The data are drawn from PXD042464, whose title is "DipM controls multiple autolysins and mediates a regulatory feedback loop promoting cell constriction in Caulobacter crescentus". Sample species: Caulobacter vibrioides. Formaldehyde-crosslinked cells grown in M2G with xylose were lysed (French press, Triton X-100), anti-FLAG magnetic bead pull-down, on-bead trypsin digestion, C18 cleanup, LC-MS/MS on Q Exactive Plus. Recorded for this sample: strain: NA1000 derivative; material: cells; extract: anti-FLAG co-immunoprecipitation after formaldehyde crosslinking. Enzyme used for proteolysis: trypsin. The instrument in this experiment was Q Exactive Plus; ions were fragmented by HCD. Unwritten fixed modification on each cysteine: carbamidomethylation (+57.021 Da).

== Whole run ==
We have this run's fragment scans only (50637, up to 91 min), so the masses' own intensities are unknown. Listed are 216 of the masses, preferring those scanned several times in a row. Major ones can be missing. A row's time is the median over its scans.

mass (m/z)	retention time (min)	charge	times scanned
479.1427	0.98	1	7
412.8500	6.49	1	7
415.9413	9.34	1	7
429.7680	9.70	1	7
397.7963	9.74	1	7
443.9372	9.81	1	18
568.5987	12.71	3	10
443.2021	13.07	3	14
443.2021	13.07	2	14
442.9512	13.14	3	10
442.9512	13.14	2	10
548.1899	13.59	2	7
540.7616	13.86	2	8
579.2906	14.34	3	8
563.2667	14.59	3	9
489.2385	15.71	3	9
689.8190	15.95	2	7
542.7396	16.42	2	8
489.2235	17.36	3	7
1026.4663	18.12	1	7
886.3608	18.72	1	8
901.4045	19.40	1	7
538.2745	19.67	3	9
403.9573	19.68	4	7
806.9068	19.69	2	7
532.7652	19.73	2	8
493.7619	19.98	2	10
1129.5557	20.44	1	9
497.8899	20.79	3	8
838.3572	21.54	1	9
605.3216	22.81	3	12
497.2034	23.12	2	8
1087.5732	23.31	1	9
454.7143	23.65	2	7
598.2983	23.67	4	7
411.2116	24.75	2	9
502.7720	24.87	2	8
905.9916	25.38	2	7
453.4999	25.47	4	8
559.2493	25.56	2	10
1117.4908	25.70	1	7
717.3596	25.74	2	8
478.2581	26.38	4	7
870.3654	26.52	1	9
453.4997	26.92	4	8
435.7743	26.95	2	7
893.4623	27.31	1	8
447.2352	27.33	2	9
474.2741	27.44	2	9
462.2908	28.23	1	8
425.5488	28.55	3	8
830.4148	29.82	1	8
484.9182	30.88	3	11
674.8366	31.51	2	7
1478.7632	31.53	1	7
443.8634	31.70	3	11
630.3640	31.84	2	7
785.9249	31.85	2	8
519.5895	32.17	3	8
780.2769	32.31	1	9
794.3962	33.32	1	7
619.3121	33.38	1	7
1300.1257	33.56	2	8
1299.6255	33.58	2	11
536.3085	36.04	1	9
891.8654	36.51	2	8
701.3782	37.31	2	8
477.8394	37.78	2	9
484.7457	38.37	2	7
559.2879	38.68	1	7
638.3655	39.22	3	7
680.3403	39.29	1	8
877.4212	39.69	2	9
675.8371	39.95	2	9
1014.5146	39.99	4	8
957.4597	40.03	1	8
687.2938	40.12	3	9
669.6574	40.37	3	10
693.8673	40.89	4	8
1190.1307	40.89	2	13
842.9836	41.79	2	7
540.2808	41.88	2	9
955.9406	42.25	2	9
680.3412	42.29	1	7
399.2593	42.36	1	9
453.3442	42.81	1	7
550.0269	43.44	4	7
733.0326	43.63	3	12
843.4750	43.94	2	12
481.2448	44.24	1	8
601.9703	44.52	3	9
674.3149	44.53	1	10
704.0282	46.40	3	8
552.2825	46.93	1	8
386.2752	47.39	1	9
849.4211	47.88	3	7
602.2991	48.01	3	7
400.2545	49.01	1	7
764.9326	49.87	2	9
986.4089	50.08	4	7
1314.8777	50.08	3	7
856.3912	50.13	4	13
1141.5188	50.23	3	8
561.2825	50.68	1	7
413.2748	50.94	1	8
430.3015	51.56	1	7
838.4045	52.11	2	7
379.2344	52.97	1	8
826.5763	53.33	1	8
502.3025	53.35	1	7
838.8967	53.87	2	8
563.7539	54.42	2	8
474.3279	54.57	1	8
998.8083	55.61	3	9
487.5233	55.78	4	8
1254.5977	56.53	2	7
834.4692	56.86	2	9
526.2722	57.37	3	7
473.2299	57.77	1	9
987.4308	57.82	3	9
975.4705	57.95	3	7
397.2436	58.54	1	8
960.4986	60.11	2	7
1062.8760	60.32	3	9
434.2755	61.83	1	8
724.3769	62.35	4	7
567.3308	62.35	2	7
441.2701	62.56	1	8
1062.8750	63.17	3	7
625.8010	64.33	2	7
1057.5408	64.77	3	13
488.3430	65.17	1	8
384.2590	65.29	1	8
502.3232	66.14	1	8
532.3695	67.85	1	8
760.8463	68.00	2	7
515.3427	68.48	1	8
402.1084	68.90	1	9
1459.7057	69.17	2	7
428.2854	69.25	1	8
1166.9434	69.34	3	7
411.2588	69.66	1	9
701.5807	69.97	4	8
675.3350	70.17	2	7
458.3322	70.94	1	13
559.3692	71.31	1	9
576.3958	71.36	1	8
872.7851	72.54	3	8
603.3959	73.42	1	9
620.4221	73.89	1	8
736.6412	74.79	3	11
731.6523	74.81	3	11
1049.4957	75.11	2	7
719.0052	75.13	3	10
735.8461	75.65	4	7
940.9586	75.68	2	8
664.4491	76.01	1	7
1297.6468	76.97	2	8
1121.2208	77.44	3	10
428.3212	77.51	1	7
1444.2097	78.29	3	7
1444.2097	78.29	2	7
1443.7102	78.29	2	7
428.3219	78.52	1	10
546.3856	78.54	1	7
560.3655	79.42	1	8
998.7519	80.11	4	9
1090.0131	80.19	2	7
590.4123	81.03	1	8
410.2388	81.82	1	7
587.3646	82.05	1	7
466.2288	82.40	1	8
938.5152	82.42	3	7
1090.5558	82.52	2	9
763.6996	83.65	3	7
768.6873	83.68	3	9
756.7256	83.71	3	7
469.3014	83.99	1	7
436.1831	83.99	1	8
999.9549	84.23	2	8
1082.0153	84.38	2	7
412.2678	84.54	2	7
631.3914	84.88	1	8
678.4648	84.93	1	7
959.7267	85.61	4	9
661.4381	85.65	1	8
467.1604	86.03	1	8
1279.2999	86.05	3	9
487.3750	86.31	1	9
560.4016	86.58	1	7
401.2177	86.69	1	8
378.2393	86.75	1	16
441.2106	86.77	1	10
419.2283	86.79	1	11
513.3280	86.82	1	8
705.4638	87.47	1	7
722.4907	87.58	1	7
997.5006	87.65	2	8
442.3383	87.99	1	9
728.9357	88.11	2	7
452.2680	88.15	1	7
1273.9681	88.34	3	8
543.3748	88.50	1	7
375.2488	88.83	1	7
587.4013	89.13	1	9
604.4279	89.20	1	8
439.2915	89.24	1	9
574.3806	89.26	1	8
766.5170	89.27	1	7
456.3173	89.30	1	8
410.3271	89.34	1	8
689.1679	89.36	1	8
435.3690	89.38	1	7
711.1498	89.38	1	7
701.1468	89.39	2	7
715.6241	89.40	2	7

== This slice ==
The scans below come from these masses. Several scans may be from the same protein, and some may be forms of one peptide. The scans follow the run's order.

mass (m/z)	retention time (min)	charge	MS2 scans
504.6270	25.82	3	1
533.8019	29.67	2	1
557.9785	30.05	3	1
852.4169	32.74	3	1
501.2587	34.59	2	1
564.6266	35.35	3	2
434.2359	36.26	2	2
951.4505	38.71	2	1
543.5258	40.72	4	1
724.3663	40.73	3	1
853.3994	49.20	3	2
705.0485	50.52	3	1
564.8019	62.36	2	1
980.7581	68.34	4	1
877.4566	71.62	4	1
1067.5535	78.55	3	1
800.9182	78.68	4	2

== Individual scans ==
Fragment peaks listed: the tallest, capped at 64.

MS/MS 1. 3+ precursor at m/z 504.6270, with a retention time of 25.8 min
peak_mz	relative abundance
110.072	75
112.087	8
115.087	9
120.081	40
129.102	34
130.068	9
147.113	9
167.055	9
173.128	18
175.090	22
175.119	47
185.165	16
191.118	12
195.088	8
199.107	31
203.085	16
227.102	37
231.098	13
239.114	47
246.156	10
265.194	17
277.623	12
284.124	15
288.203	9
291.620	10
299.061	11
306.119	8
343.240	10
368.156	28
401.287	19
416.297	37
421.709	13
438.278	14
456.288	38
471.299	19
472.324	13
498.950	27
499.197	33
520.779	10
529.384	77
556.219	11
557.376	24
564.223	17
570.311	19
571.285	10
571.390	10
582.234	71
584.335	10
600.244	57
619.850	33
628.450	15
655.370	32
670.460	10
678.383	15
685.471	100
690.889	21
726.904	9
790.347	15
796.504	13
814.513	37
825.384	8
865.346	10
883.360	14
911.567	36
Ions assigned:
175.119 y1+
472.324 y4+
571.390 y5+
670.460 y6+
471.299 y8++
678.383 y12++
571.285 b5+
421.709 b7++
520.779 b9++
570.311 b10++
619.850 b11++
825.384 b7-NH3+
498.950 parent-NH3+++
112.087 immonium R-NH3
Suggested sequence: RGELDRDVVVVVR [confident, 99%]
Likely co-fragmented peptide: HTEMTPEGVLLRK (3+), giving y1+ 147.113, b2+ 239.114, b3+ 368.156, y3+ 416.297, b4+ 499.197, y4+ 529.384, b5+ 600.244, y5+ 628.450, y6+ 685.471, y7+ 814.513, b8+ 883.360, y8+ 911.567

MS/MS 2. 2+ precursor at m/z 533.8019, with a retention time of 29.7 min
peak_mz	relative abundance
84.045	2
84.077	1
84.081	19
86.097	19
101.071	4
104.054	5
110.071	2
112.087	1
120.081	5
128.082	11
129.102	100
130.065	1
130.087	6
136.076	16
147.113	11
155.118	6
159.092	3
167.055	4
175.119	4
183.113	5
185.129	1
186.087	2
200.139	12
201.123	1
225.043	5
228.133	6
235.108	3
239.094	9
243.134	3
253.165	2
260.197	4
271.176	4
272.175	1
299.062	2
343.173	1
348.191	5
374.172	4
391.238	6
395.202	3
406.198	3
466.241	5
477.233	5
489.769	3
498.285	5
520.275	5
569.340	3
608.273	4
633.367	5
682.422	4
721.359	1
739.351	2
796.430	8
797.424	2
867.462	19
Ions assigned:
147.113 y1+
260.197 y2+
391.238 y3+
520.275 y4+
633.367 y5+
796.430 y6+
867.462 y7+
498.285 y8++
200.139 b2+
271.176 b3+
129.102 y1-H2O+
130.087 y1-NH3+
489.769 y8-NH3++
183.113 b2-NH3+
253.165 b3-H2O+
395.202 b7-H2O++
348.191 int(AYL)
374.172 int(LEM)
406.198 int(YLE)
477.233 int(AYLE)
84.045 immonium E-H2O
84.081 immonium K-NH3
86.097 immonium L/I
104.054 immonium M
136.076 immonium Y
Suggested sequence: AKAYLEMLK [confident, 99%]

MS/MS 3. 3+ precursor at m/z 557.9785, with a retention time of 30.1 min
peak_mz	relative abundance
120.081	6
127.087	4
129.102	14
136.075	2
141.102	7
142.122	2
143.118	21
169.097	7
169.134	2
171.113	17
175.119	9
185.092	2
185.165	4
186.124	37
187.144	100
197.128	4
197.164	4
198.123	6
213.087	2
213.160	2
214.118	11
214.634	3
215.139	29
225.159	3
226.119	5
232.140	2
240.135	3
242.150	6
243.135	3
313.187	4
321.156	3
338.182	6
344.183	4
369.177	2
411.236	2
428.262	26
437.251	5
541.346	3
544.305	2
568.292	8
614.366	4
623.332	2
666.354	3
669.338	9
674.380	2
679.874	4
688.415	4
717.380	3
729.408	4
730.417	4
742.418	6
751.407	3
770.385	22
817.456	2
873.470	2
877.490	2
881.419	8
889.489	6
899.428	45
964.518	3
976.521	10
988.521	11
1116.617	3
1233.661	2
Ions assigned:
175.119 y1+
232.140 y2+
428.262 y4+
214.634 y4++
541.346 y5+
688.415 y6+
817.456 y7+
988.521 y9+
1116.617 y10+
666.354 y12++
751.407 y14++
171.113 b2+
242.150 b3+
411.236 y4-NH3+
143.118 a2+
120.081 immonium F
Suggested sequence: VAAVTNKGNEFIPVGR [confident, 99%]
Likely co-fragmented peptide: TLETTMVYR (2+), giving b2+ 215.139, y2+ 338.182, b3+ 344.183, y3+ 437.251, y4+ 568.292, y5+ 669.338, y6+ 770.385, y7+ 899.428

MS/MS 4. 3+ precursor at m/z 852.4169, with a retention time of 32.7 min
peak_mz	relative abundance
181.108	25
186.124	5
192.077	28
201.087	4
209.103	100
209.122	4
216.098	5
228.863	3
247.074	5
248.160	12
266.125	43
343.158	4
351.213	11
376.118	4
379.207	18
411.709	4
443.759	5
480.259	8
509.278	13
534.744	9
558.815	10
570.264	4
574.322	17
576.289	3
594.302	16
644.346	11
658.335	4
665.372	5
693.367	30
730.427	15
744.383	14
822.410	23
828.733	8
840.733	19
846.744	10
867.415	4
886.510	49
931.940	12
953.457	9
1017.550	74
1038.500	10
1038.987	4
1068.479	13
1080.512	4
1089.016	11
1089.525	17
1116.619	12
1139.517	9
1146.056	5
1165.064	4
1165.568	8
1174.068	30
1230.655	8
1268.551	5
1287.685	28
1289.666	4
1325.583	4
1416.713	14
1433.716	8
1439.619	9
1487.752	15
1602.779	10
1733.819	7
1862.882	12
Ions assigned:
248.160 y2+
574.322 y6+
730.427 y7+
886.510 y9+
443.759 y9++
1017.550 y10+
509.278 y10++
1116.619 y11+
558.815 y11++
1230.655 y12+
1287.685 y13+
644.346 y13++
1416.713 y14+
1487.752 y15+
744.383 y15++
1602.779 y16+
1733.819 y17+
867.415 y17++
1862.882 y18+
931.940 y18++
1038.500 y20++
1089.016 y21++
1174.068 y23++
828.733 y24+++
209.103 b2+
266.125 b3+
379.207 b4+
480.259 b5+
594.302 b6+
693.367 b7+
822.410 b8+
411.709 b8++
953.457 b9+
1068.479 b10+
534.744 b10++
1139.517 b11+
570.264 b11++
1268.551 b12+
1325.583 b13+
1439.619 b14+
1080.512 y21-NH3++
1165.064 y23-H2O++
1165.568 y23-NH3++
576.289 b6-H2O+
181.108 a2+
351.213 a4+
665.372 a7+
846.744 parent-NH3+++
201.087 int(AE)
216.098 int(TN)
247.074 int(MD)
376.118 int(EMD)
1089.525 y21++ 13C
Suggested sequence: AHGLTNVEMDAEGNVMGVRPGTATK [confident, 99%]

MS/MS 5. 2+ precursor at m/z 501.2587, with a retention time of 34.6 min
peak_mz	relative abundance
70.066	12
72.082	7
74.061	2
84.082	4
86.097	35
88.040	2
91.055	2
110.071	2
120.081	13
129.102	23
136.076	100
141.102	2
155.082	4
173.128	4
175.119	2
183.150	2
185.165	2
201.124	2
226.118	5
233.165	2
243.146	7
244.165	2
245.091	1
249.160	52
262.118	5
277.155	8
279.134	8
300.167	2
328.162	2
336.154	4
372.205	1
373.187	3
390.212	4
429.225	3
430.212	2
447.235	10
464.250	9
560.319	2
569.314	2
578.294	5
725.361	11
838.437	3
Ions assigned:
279.134 y2+
336.154 y3+
464.250 y4+
578.294 y5+
725.361 y6+
838.437 y7+
277.155 b2+
249.160 a2+
155.082 int(GP)
243.146 int(NK)
262.118 int(FN)
300.167 int(NKG)
390.212 int(FNK)
447.235 int(FNKG)
70.066 immonium P
84.082 immonium K-NH3
86.097 immonium L/I
120.081 immonium F
136.076 immonium Y
Suggested sequence: YLFNKGPY [confident, 99%]

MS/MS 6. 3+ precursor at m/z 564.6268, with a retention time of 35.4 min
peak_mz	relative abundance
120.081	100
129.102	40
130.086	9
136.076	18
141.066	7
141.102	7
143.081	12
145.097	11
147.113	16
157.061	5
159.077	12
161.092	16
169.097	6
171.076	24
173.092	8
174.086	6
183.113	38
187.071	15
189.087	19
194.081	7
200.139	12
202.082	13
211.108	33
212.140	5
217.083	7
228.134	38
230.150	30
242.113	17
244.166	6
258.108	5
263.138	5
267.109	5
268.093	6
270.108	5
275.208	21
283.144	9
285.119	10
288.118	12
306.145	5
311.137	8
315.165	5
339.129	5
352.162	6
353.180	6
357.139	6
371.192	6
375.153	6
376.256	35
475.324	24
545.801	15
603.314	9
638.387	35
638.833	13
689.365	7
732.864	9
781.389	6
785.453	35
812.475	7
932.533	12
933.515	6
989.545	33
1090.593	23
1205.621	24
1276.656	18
Ions assigned:
147.113 y1+
275.208 y2+
376.256 y3+
475.324 y4+
638.387 y5+
785.453 y6+
932.533 y7+
989.545 y8+
1090.593 y9+
545.801 y9++
1205.621 y10+
603.314 y10++
1276.656 y11+
638.833 y11++
228.134 b2+
315.165 b3+
129.102 y1-H2O+
130.086 y1-NH3+
211.108 b2-NH3+
200.139 a2+
141.066 int(TG-H2O)
145.097 int(TA-CO)
159.077 int(TG)
161.092 int(ST-CO)
171.076 int(ST-H2O)
173.092 int(TA)
174.086 int(NS-CO)
187.071 int(AD)
189.087 int(ST)
202.082 int(NS)
212.140 int(TK-H2O)
217.083 int(DT)
230.150 int(TK)
263.138 int(YV)
270.108 int(TAD-H2O)
283.144 int(FY-CO)
288.118 int(TAD)
306.145 int(TGF)
311.137 int(FY)
375.153 int(STAD)
120.081 immonium F
136.076 immonium Y
Suggested sequence: LNSTADTGFFYVTKK [confident, 99%]

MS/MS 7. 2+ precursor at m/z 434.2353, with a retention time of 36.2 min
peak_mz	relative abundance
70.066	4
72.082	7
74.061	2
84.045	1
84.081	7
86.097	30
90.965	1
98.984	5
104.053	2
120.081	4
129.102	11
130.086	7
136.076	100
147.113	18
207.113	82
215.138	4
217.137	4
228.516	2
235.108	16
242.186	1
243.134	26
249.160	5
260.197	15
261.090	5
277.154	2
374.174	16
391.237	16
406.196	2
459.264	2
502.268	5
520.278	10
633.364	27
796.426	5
Compared with scan 2, this peptide measures about 199.13 Da lighter. Recurring here: scan 2's y1+, y2+, y3+, y4+, y5+ and y6+.
Ions assigned:
147.113 y1+
260.197 y2+
391.237 y3+
520.278 y4+
633.364 y5+
796.426 y6+
235.108 b2+
129.102 y1-H2O+
130.086 y1-NH3+
242.186 y2-H2O+
502.268 y4-H2O+
207.113 a2+
215.138 int(LE-CO)
243.134 int(LE)
249.160 int(YL-CO)
261.090 int(EM)
277.154 int(YL)
374.174 int(LEM)
406.196 int(YLE)
84.045 immonium E-H2O
84.081 immonium K-NH3
86.097 immonium L/I
104.053 immonium M
136.076 immonium Y
Suggested sequence: AYLEMLK [confident, 99%]

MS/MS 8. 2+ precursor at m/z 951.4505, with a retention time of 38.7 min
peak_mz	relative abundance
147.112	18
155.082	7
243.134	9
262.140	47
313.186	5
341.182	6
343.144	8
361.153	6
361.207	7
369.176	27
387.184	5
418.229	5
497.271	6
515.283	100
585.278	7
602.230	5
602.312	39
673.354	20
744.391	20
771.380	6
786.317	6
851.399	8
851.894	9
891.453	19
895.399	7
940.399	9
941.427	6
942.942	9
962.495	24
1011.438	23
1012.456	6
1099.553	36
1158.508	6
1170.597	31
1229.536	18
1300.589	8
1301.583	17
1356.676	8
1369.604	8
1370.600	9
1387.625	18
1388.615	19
Ions assigned:
147.112 y1+
262.140 y2+
361.207 y3+
418.229 y4+
515.283 y5+
602.312 y6+
673.354 y7+
744.391 y8+
891.453 y9+
962.495 y10+
1099.553 y11+
1170.597 y12+
1356.676 y13+
771.380 y15++
851.399 y16++
361.153 b3+
940.399 b8+
1011.438 b9+
1158.508 b10+
1229.536 b11+
1300.589 b12+
1387.625 b13+
497.271 y5-H2O+
585.278 y6-NH3+
343.144 b3-H2O+
786.317 b7-NH3+
1369.604 b13-H2O+
1370.600 b13-NH3+
942.942 parent-NH3++
155.082 int(PG)
341.182 int(SPGV)
369.176 int(PGVD)
851.894 y16++ 13C
Suggested sequence: LSCANWAHAFAASPGVDK [confident, 99%]

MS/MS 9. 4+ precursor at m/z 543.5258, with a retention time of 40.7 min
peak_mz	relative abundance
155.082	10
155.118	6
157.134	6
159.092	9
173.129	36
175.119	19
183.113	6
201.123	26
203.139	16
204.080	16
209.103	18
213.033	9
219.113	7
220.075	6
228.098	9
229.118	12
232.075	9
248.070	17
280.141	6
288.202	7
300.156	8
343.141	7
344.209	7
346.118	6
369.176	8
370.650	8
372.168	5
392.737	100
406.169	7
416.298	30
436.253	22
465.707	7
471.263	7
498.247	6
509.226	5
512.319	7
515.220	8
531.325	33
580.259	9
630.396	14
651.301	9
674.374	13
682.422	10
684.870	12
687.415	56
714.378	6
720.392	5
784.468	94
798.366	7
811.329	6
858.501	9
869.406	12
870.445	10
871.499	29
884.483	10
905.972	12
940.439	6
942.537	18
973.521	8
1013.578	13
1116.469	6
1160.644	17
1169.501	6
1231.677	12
Against scan 8, this peptide measures about 269.19 Da heavier. Moved by the same mass: scan 8's y1+ to 416.298 (y3+ here), y2+ to 531.325 (y4+ here), y3+ to 630.396 (y5+ here), y4+ to 687.415 (y6+ here), y5+ to 784.468 (y7+ here).
Ions assigned:
175.119 y1+
288.202 y2+
416.298 y3+
531.325 y4+
630.396 y5+
687.415 y6+
344.209 y6++
784.468 y7+
392.737 y7++
871.499 y8+
436.253 y8++
942.537 y9+
1013.578 y10+
1160.644 y11+
1231.677 y12+
684.870 y13++
720.392 y14++
870.445 y16++
905.972 y17++
201.123 b2+
183.113 b2-H2O+
343.141 b3-H2O+
173.129 a2+
155.082 int(PG)
204.080 int(CA-CO)
209.103 int(AH)
219.113 int(AF)
220.075 int(SC-CO)
232.075 int(CA)
248.070 int(SC)
280.141 int(AHA)
346.118 int(CAN)
369.176 int(PGVD)
372.168 int(ANW)
509.226 int(NWAH)
159.092 immonium W
Suggested sequence: LSCANWAHAFAASPGVDKLR [confident, 99%]

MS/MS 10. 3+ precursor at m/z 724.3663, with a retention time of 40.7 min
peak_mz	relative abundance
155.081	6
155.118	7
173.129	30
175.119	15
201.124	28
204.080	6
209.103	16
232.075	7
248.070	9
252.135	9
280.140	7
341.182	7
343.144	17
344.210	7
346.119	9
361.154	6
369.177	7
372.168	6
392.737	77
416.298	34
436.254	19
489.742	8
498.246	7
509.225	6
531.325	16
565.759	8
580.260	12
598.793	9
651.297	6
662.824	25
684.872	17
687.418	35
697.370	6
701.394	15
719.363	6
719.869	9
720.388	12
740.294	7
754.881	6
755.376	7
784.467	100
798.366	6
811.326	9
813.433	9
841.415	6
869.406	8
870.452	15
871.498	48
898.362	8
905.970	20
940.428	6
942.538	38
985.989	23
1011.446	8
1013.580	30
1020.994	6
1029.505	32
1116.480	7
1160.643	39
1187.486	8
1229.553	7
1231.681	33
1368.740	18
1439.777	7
The same neutral mass as scan 9, in a different charge state and at about the same time. Recurring here: scan 9's y9+, y10+, y11+, y12+, y13++, y14++, y16++ and y17++.
Ions assigned:
175.119 y1+
416.298 y3+
531.325 y4+
687.418 y6+
344.210 y6++
784.467 y7+
392.737 y7++
871.498 y8+
436.254 y8++
942.538 y9+
1013.580 y10+
1160.643 y11+
1231.681 y12+
1368.740 y13+
684.872 y13++
1439.777 y14+
720.388 y14++
813.433 y15++
870.452 y16++
905.970 y17++
985.989 y18++
1029.505 y19++
201.124 b2+
361.154 b3+
1011.446 b9+
1229.553 b11+
1020.994 y19-NH3++
343.144 b3-H2O+
173.129 a2+
155.081 int(PG)
204.080 int(CA-CO)
209.103 int(AH)
232.075 int(CA)
248.070 int(SC)
280.140 int(AHA)
341.182 int(SPGV)
346.119 int(CAN)
369.177 int(PGVD)
372.168 int(ANW)
509.225 int(NWAH)
Suggested sequence: LSCANWAHAFAASPGVDKLR [confident, 99%]

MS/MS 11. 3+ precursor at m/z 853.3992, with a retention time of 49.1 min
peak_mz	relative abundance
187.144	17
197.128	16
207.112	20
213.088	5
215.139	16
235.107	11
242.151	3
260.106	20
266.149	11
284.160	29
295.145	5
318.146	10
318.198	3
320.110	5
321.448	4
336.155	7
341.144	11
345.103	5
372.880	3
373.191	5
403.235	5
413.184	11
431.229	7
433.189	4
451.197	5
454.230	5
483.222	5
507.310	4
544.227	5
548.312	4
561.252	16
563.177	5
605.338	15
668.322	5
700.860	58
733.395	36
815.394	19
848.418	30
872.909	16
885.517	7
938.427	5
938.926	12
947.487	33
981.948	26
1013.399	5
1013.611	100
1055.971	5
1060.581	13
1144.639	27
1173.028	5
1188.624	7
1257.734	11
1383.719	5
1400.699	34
Ions assigned:
548.312 y5+
605.338 y6+
733.395 y7+
848.418 y8+
947.487 y9+
1060.581 y10+
1188.624 y11+
1400.699 y13+
700.860 y13++
815.394 y16++
872.909 y17++
938.427 y18++
981.948 y19++
215.139 b2+
266.149 y5-NH3++
197.128 b2-H2O+
284.160 b3-H2O+
431.229 b4-H2O+
187.144 a2+
207.112 int(SF-CO)
213.088 int(DP)
235.107 int(SF)
242.151 int(QI)
295.145 int(FF)
318.146 int(TSF-H2O)
336.155 int(TSF)
341.144 int(PDQ)
345.103 int(DGGD)
454.230 int(PDQI)
483.222 int(TSFF)
668.322 int(PDQIVD)
Suggested sequence: ITSFFSMDGGDPDQIVDQGTGSKR [confident, 99%]
Likely co-fragmented peptide: GMMQLMPATASLVARK (2+), giving b3+ 320.110, b5+ 561.252, y10+ 1013.611, y12+ 1257.734

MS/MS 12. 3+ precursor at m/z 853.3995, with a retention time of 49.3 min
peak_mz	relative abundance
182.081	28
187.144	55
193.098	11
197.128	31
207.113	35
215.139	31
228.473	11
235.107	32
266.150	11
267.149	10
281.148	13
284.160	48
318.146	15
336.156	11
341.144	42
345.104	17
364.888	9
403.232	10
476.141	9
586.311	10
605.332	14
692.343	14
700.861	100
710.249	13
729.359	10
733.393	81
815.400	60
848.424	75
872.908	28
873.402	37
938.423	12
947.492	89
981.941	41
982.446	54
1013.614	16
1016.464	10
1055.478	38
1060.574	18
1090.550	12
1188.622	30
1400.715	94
Same precursor as scan 11 and at about the same time. The peaks in common include that scan's y10+, y11+, y13+, y13++, y16++, y17++, y18++ and y19++.
Ions assigned:
605.332 y6+
733.393 y7+
848.424 y8+
947.492 y9+
1060.574 y10+
1188.622 y11+
1400.715 y13+
700.861 y13++
815.400 y16++
872.908 y17++
938.423 y18++
981.941 y19++
1055.478 y20++
215.139 b2+
266.150 y5-NH3++
586.311 y11-NH3++
692.343 y13-NH3++
197.128 b2-H2O+
284.160 b3-H2O+
187.144 a2+
207.113 int(SF-CO)
235.107 int(SF)
318.146 int(TSF-H2O)
336.156 int(TSF)
341.144 int(PDQ)
345.104 int(DGGD)
982.446 y19++ 13C
Suggested sequence: ITSFFSMDGGDPDQIVDQGTGSKR [confident, 99%]

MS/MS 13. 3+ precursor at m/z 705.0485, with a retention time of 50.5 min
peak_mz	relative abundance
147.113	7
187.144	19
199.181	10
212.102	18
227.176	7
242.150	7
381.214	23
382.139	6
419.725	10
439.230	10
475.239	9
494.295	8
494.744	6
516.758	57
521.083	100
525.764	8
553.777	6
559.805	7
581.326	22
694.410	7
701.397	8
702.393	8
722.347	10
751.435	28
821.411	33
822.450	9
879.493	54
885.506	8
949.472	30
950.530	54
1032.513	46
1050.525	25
Ions assigned:
147.113 y1+
381.214 y3+
494.295 y4+
581.326 y5+
694.410 y6+
751.435 y7+
879.493 y9+
950.530 y10+
242.150 b3+
722.347 b7+
821.411 b8+
949.472 b9+
475.239 b9++
1050.525 b10+
525.764 b10++
1032.513 b10-H2O+
516.758 b10-H2O++
Suggested sequence: AGLVHEDVQTIAGAGLSLYAK [confident, 99%]

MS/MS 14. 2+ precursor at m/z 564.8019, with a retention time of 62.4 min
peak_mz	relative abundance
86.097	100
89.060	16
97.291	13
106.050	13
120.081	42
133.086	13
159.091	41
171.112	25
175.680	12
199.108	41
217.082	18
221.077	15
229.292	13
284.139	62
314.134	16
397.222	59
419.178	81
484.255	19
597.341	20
Ions assigned:
106.050 y1+
221.077 y2+
419.178 y4+
484.255 b4+
597.341 b5+
171.112 int(PT-CO)
199.108 int(PT)
217.082 int(TD)
284.139 int(PW)
314.134 int(PTD)
397.222 int(PWL)
86.097 immonium L/I
159.091 immonium W
Suggested sequence: LSPWLIPTDS [confident, 99%]

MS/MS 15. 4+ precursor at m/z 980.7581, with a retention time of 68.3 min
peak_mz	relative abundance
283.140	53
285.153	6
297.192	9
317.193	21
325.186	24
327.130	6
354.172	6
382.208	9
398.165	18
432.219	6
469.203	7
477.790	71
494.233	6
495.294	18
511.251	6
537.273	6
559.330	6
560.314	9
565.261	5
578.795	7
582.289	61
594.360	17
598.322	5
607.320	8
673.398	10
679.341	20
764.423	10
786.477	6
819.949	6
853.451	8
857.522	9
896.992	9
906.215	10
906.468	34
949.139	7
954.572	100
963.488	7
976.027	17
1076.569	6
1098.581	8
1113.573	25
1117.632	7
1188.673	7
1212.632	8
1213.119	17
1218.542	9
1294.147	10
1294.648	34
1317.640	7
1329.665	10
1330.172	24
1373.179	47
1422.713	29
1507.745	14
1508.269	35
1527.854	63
Ions assigned:
317.193 y3+
432.219 y4+
560.314 y5+
673.398 y6+
786.477 y7+
857.522 y8+
954.572 y9+
477.790 y9++
1117.632 y10+
559.330 y10++
1188.673 y11+
1527.854 y14+
764.423 y14++
896.992 y16++
598.322 y16+++
976.027 y18++
1212.632 y22++
1294.147 y23++
1329.665 y24++
1373.179 y25++
1422.713 y26++
1113.573 y31+++
511.251 b5+
582.289 b6+
679.341 b7+
906.468 b9+
963.488 b10+
1076.569 b11+
819.949 y15-NH3++
565.261 b6-NH3+
283.140 int(PNA)
285.153 int(NIG)
325.186 int(PNI)
327.130 int(DPN)
382.208 int(PNIG)
398.165 int(DPNA)
494.233 int(PNAPN)
495.294 int(PNIGI)
594.360 int(PNIGIV)
607.320 int(PNAPNI)
1330.172 y24++ 13C
Suggested sequence: ALDPNAPNIGIVSAYNDMLSAHQPLEAYPALIKDAAR [confident, 99%]

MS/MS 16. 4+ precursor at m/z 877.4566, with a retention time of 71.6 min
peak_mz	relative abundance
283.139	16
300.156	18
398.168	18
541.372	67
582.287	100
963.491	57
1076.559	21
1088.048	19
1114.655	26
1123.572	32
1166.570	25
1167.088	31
Relative to scan 15, this peptide measures about 413.21 Da lighter. Recurring here: scan 15's b6+ and b10+. Moved by the same mass: scan 15's y9+ to 541.372 (y5+ here), y14+ to 1114.655 (y10+ here).
Ions assigned:
541.372 y5+
1114.655 y10+
300.156 b3+
582.287 b6+
963.491 b10+
283.139 int(PNA)
398.168 int(DPNA)
Suggested sequence: ALDPNAPNIGIVSAYNDMLSAHQPLEAYPALIK [possible, 60%]

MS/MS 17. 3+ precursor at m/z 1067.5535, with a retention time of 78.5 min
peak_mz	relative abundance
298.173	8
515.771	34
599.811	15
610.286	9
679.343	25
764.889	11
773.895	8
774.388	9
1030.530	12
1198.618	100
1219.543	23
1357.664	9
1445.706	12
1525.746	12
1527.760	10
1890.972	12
Ions assigned:
1030.530 y8+
515.771 y8++
1198.618 y10+
599.811 y10++
1219.543 b11+
610.286 b11++
1445.706 b13+
773.895 b14++
764.889 b14-H2O++
Suggested sequence: LDADFDRTVADIITLTEIPAPPFKEEQR [possible, 60%]

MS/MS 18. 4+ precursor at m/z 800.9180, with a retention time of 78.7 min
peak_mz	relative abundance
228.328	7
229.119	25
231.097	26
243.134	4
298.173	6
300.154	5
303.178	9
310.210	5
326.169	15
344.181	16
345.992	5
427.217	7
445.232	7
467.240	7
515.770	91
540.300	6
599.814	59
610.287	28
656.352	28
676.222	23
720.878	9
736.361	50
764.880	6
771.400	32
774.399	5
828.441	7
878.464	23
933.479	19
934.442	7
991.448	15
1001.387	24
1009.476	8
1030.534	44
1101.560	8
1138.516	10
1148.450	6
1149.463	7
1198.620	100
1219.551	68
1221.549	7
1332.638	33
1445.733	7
Ions assigned:
303.178 y2+
933.479 y7+
467.240 y7++
1030.534 y8+
515.770 y8++
344.181 y8+++
1101.560 y9+
1198.620 y10+
599.814 y10++
656.352 y11++
720.878 y12++
771.400 y13++
878.464 y15++
229.119 b2+
300.154 b3+
934.442 b8+
1219.551 b11+
610.287 b11++
1332.638 b12+
1445.733 b13+
764.880 b14-H2O++
231.097 int(TE)
243.134 int(EI)
445.232 int(TLTE)
Suggested sequence: LDADFDRTVADIITLTEIPAPPFKEEQR [confident, 99%]

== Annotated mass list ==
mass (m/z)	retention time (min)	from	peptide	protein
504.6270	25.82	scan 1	RGELDRDVVVVVR	edd
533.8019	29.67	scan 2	AKAYLEMLK	Aminoacyl-histidine dipeptidase (A0A0H3CE08)
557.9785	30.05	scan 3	VAAVTNKGNEFIPVGR	edd
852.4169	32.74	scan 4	AHGLTNVEMDAEGNVMGVRPGTATK	Aminoacyl-histidine dipeptidase (A0A0H3CE08)
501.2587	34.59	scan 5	YLFNKGPY	Aminoacyl-histidine dipeptidase (A0A0H3CE08)
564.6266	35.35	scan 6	LNSTADTGFFYVTKK	rpmG
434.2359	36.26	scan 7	AYLEMLK	Aminoacyl-histidine dipeptidase (A0A0H3CE08)
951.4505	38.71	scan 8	LSCANWAHAFAASPGVDK	edd
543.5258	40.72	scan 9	LSCANWAHAFAASPGVDKLR	edd
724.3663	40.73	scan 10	LSCANWAHAFAASPGVDKLR	edd
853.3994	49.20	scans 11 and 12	ITSFFSMDGGDPDQIVDQGTGSKR	Aminoacyl-histidine dipeptidase (A0A0H3CE08)
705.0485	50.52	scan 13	AGLVHEDVQTIAGAGLSLYAK	edd
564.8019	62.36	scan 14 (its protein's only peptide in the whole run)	LSPWLIPTDS	Short-chain acyl-CoA hydrolase (A0A0H3CC32) (rests on one peptide)
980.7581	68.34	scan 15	ALDPNAPNIGIVSAYNDMLSAHQPLEAYPALIKDAAR	edd
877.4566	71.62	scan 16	ALDPNAPNIGIVSAYNDMLSAHQPLEAYPALIK (uncertain)	edd, if the peptide is right
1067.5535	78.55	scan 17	LDADFDRTVADIITLTEIPAPPFKEEQR (uncertain)	Aminoacyl-histidine dipeptidase (A0A0H3CE08), if the peptide is right
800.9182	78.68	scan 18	LDADFDRTVADIITLTEIPAPPFKEEQR	Aminoacyl-histidine dipeptidase (A0A0H3CE08)

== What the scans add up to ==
- Scans 1, 3, 8, 9, 10, 13 and 15: 6 peptides of Phosphogluconate dehydratase (edd, A0A0H3CB86). These scans cover residues 42-98, 267-282, 365-385 and 465-477 of its 602 residues. Scan 16 may belong here too.
- Scans 2, 4, 5, 7, 11, 12 and 18: 6 peptides of Aminoacyl-histidine dipeptidase (CCNA_03127, A0A0H3CE08). These scans cover residues 49-110, 193-200 and 204-227 of its 432 residues. Scan 17 may belong here too.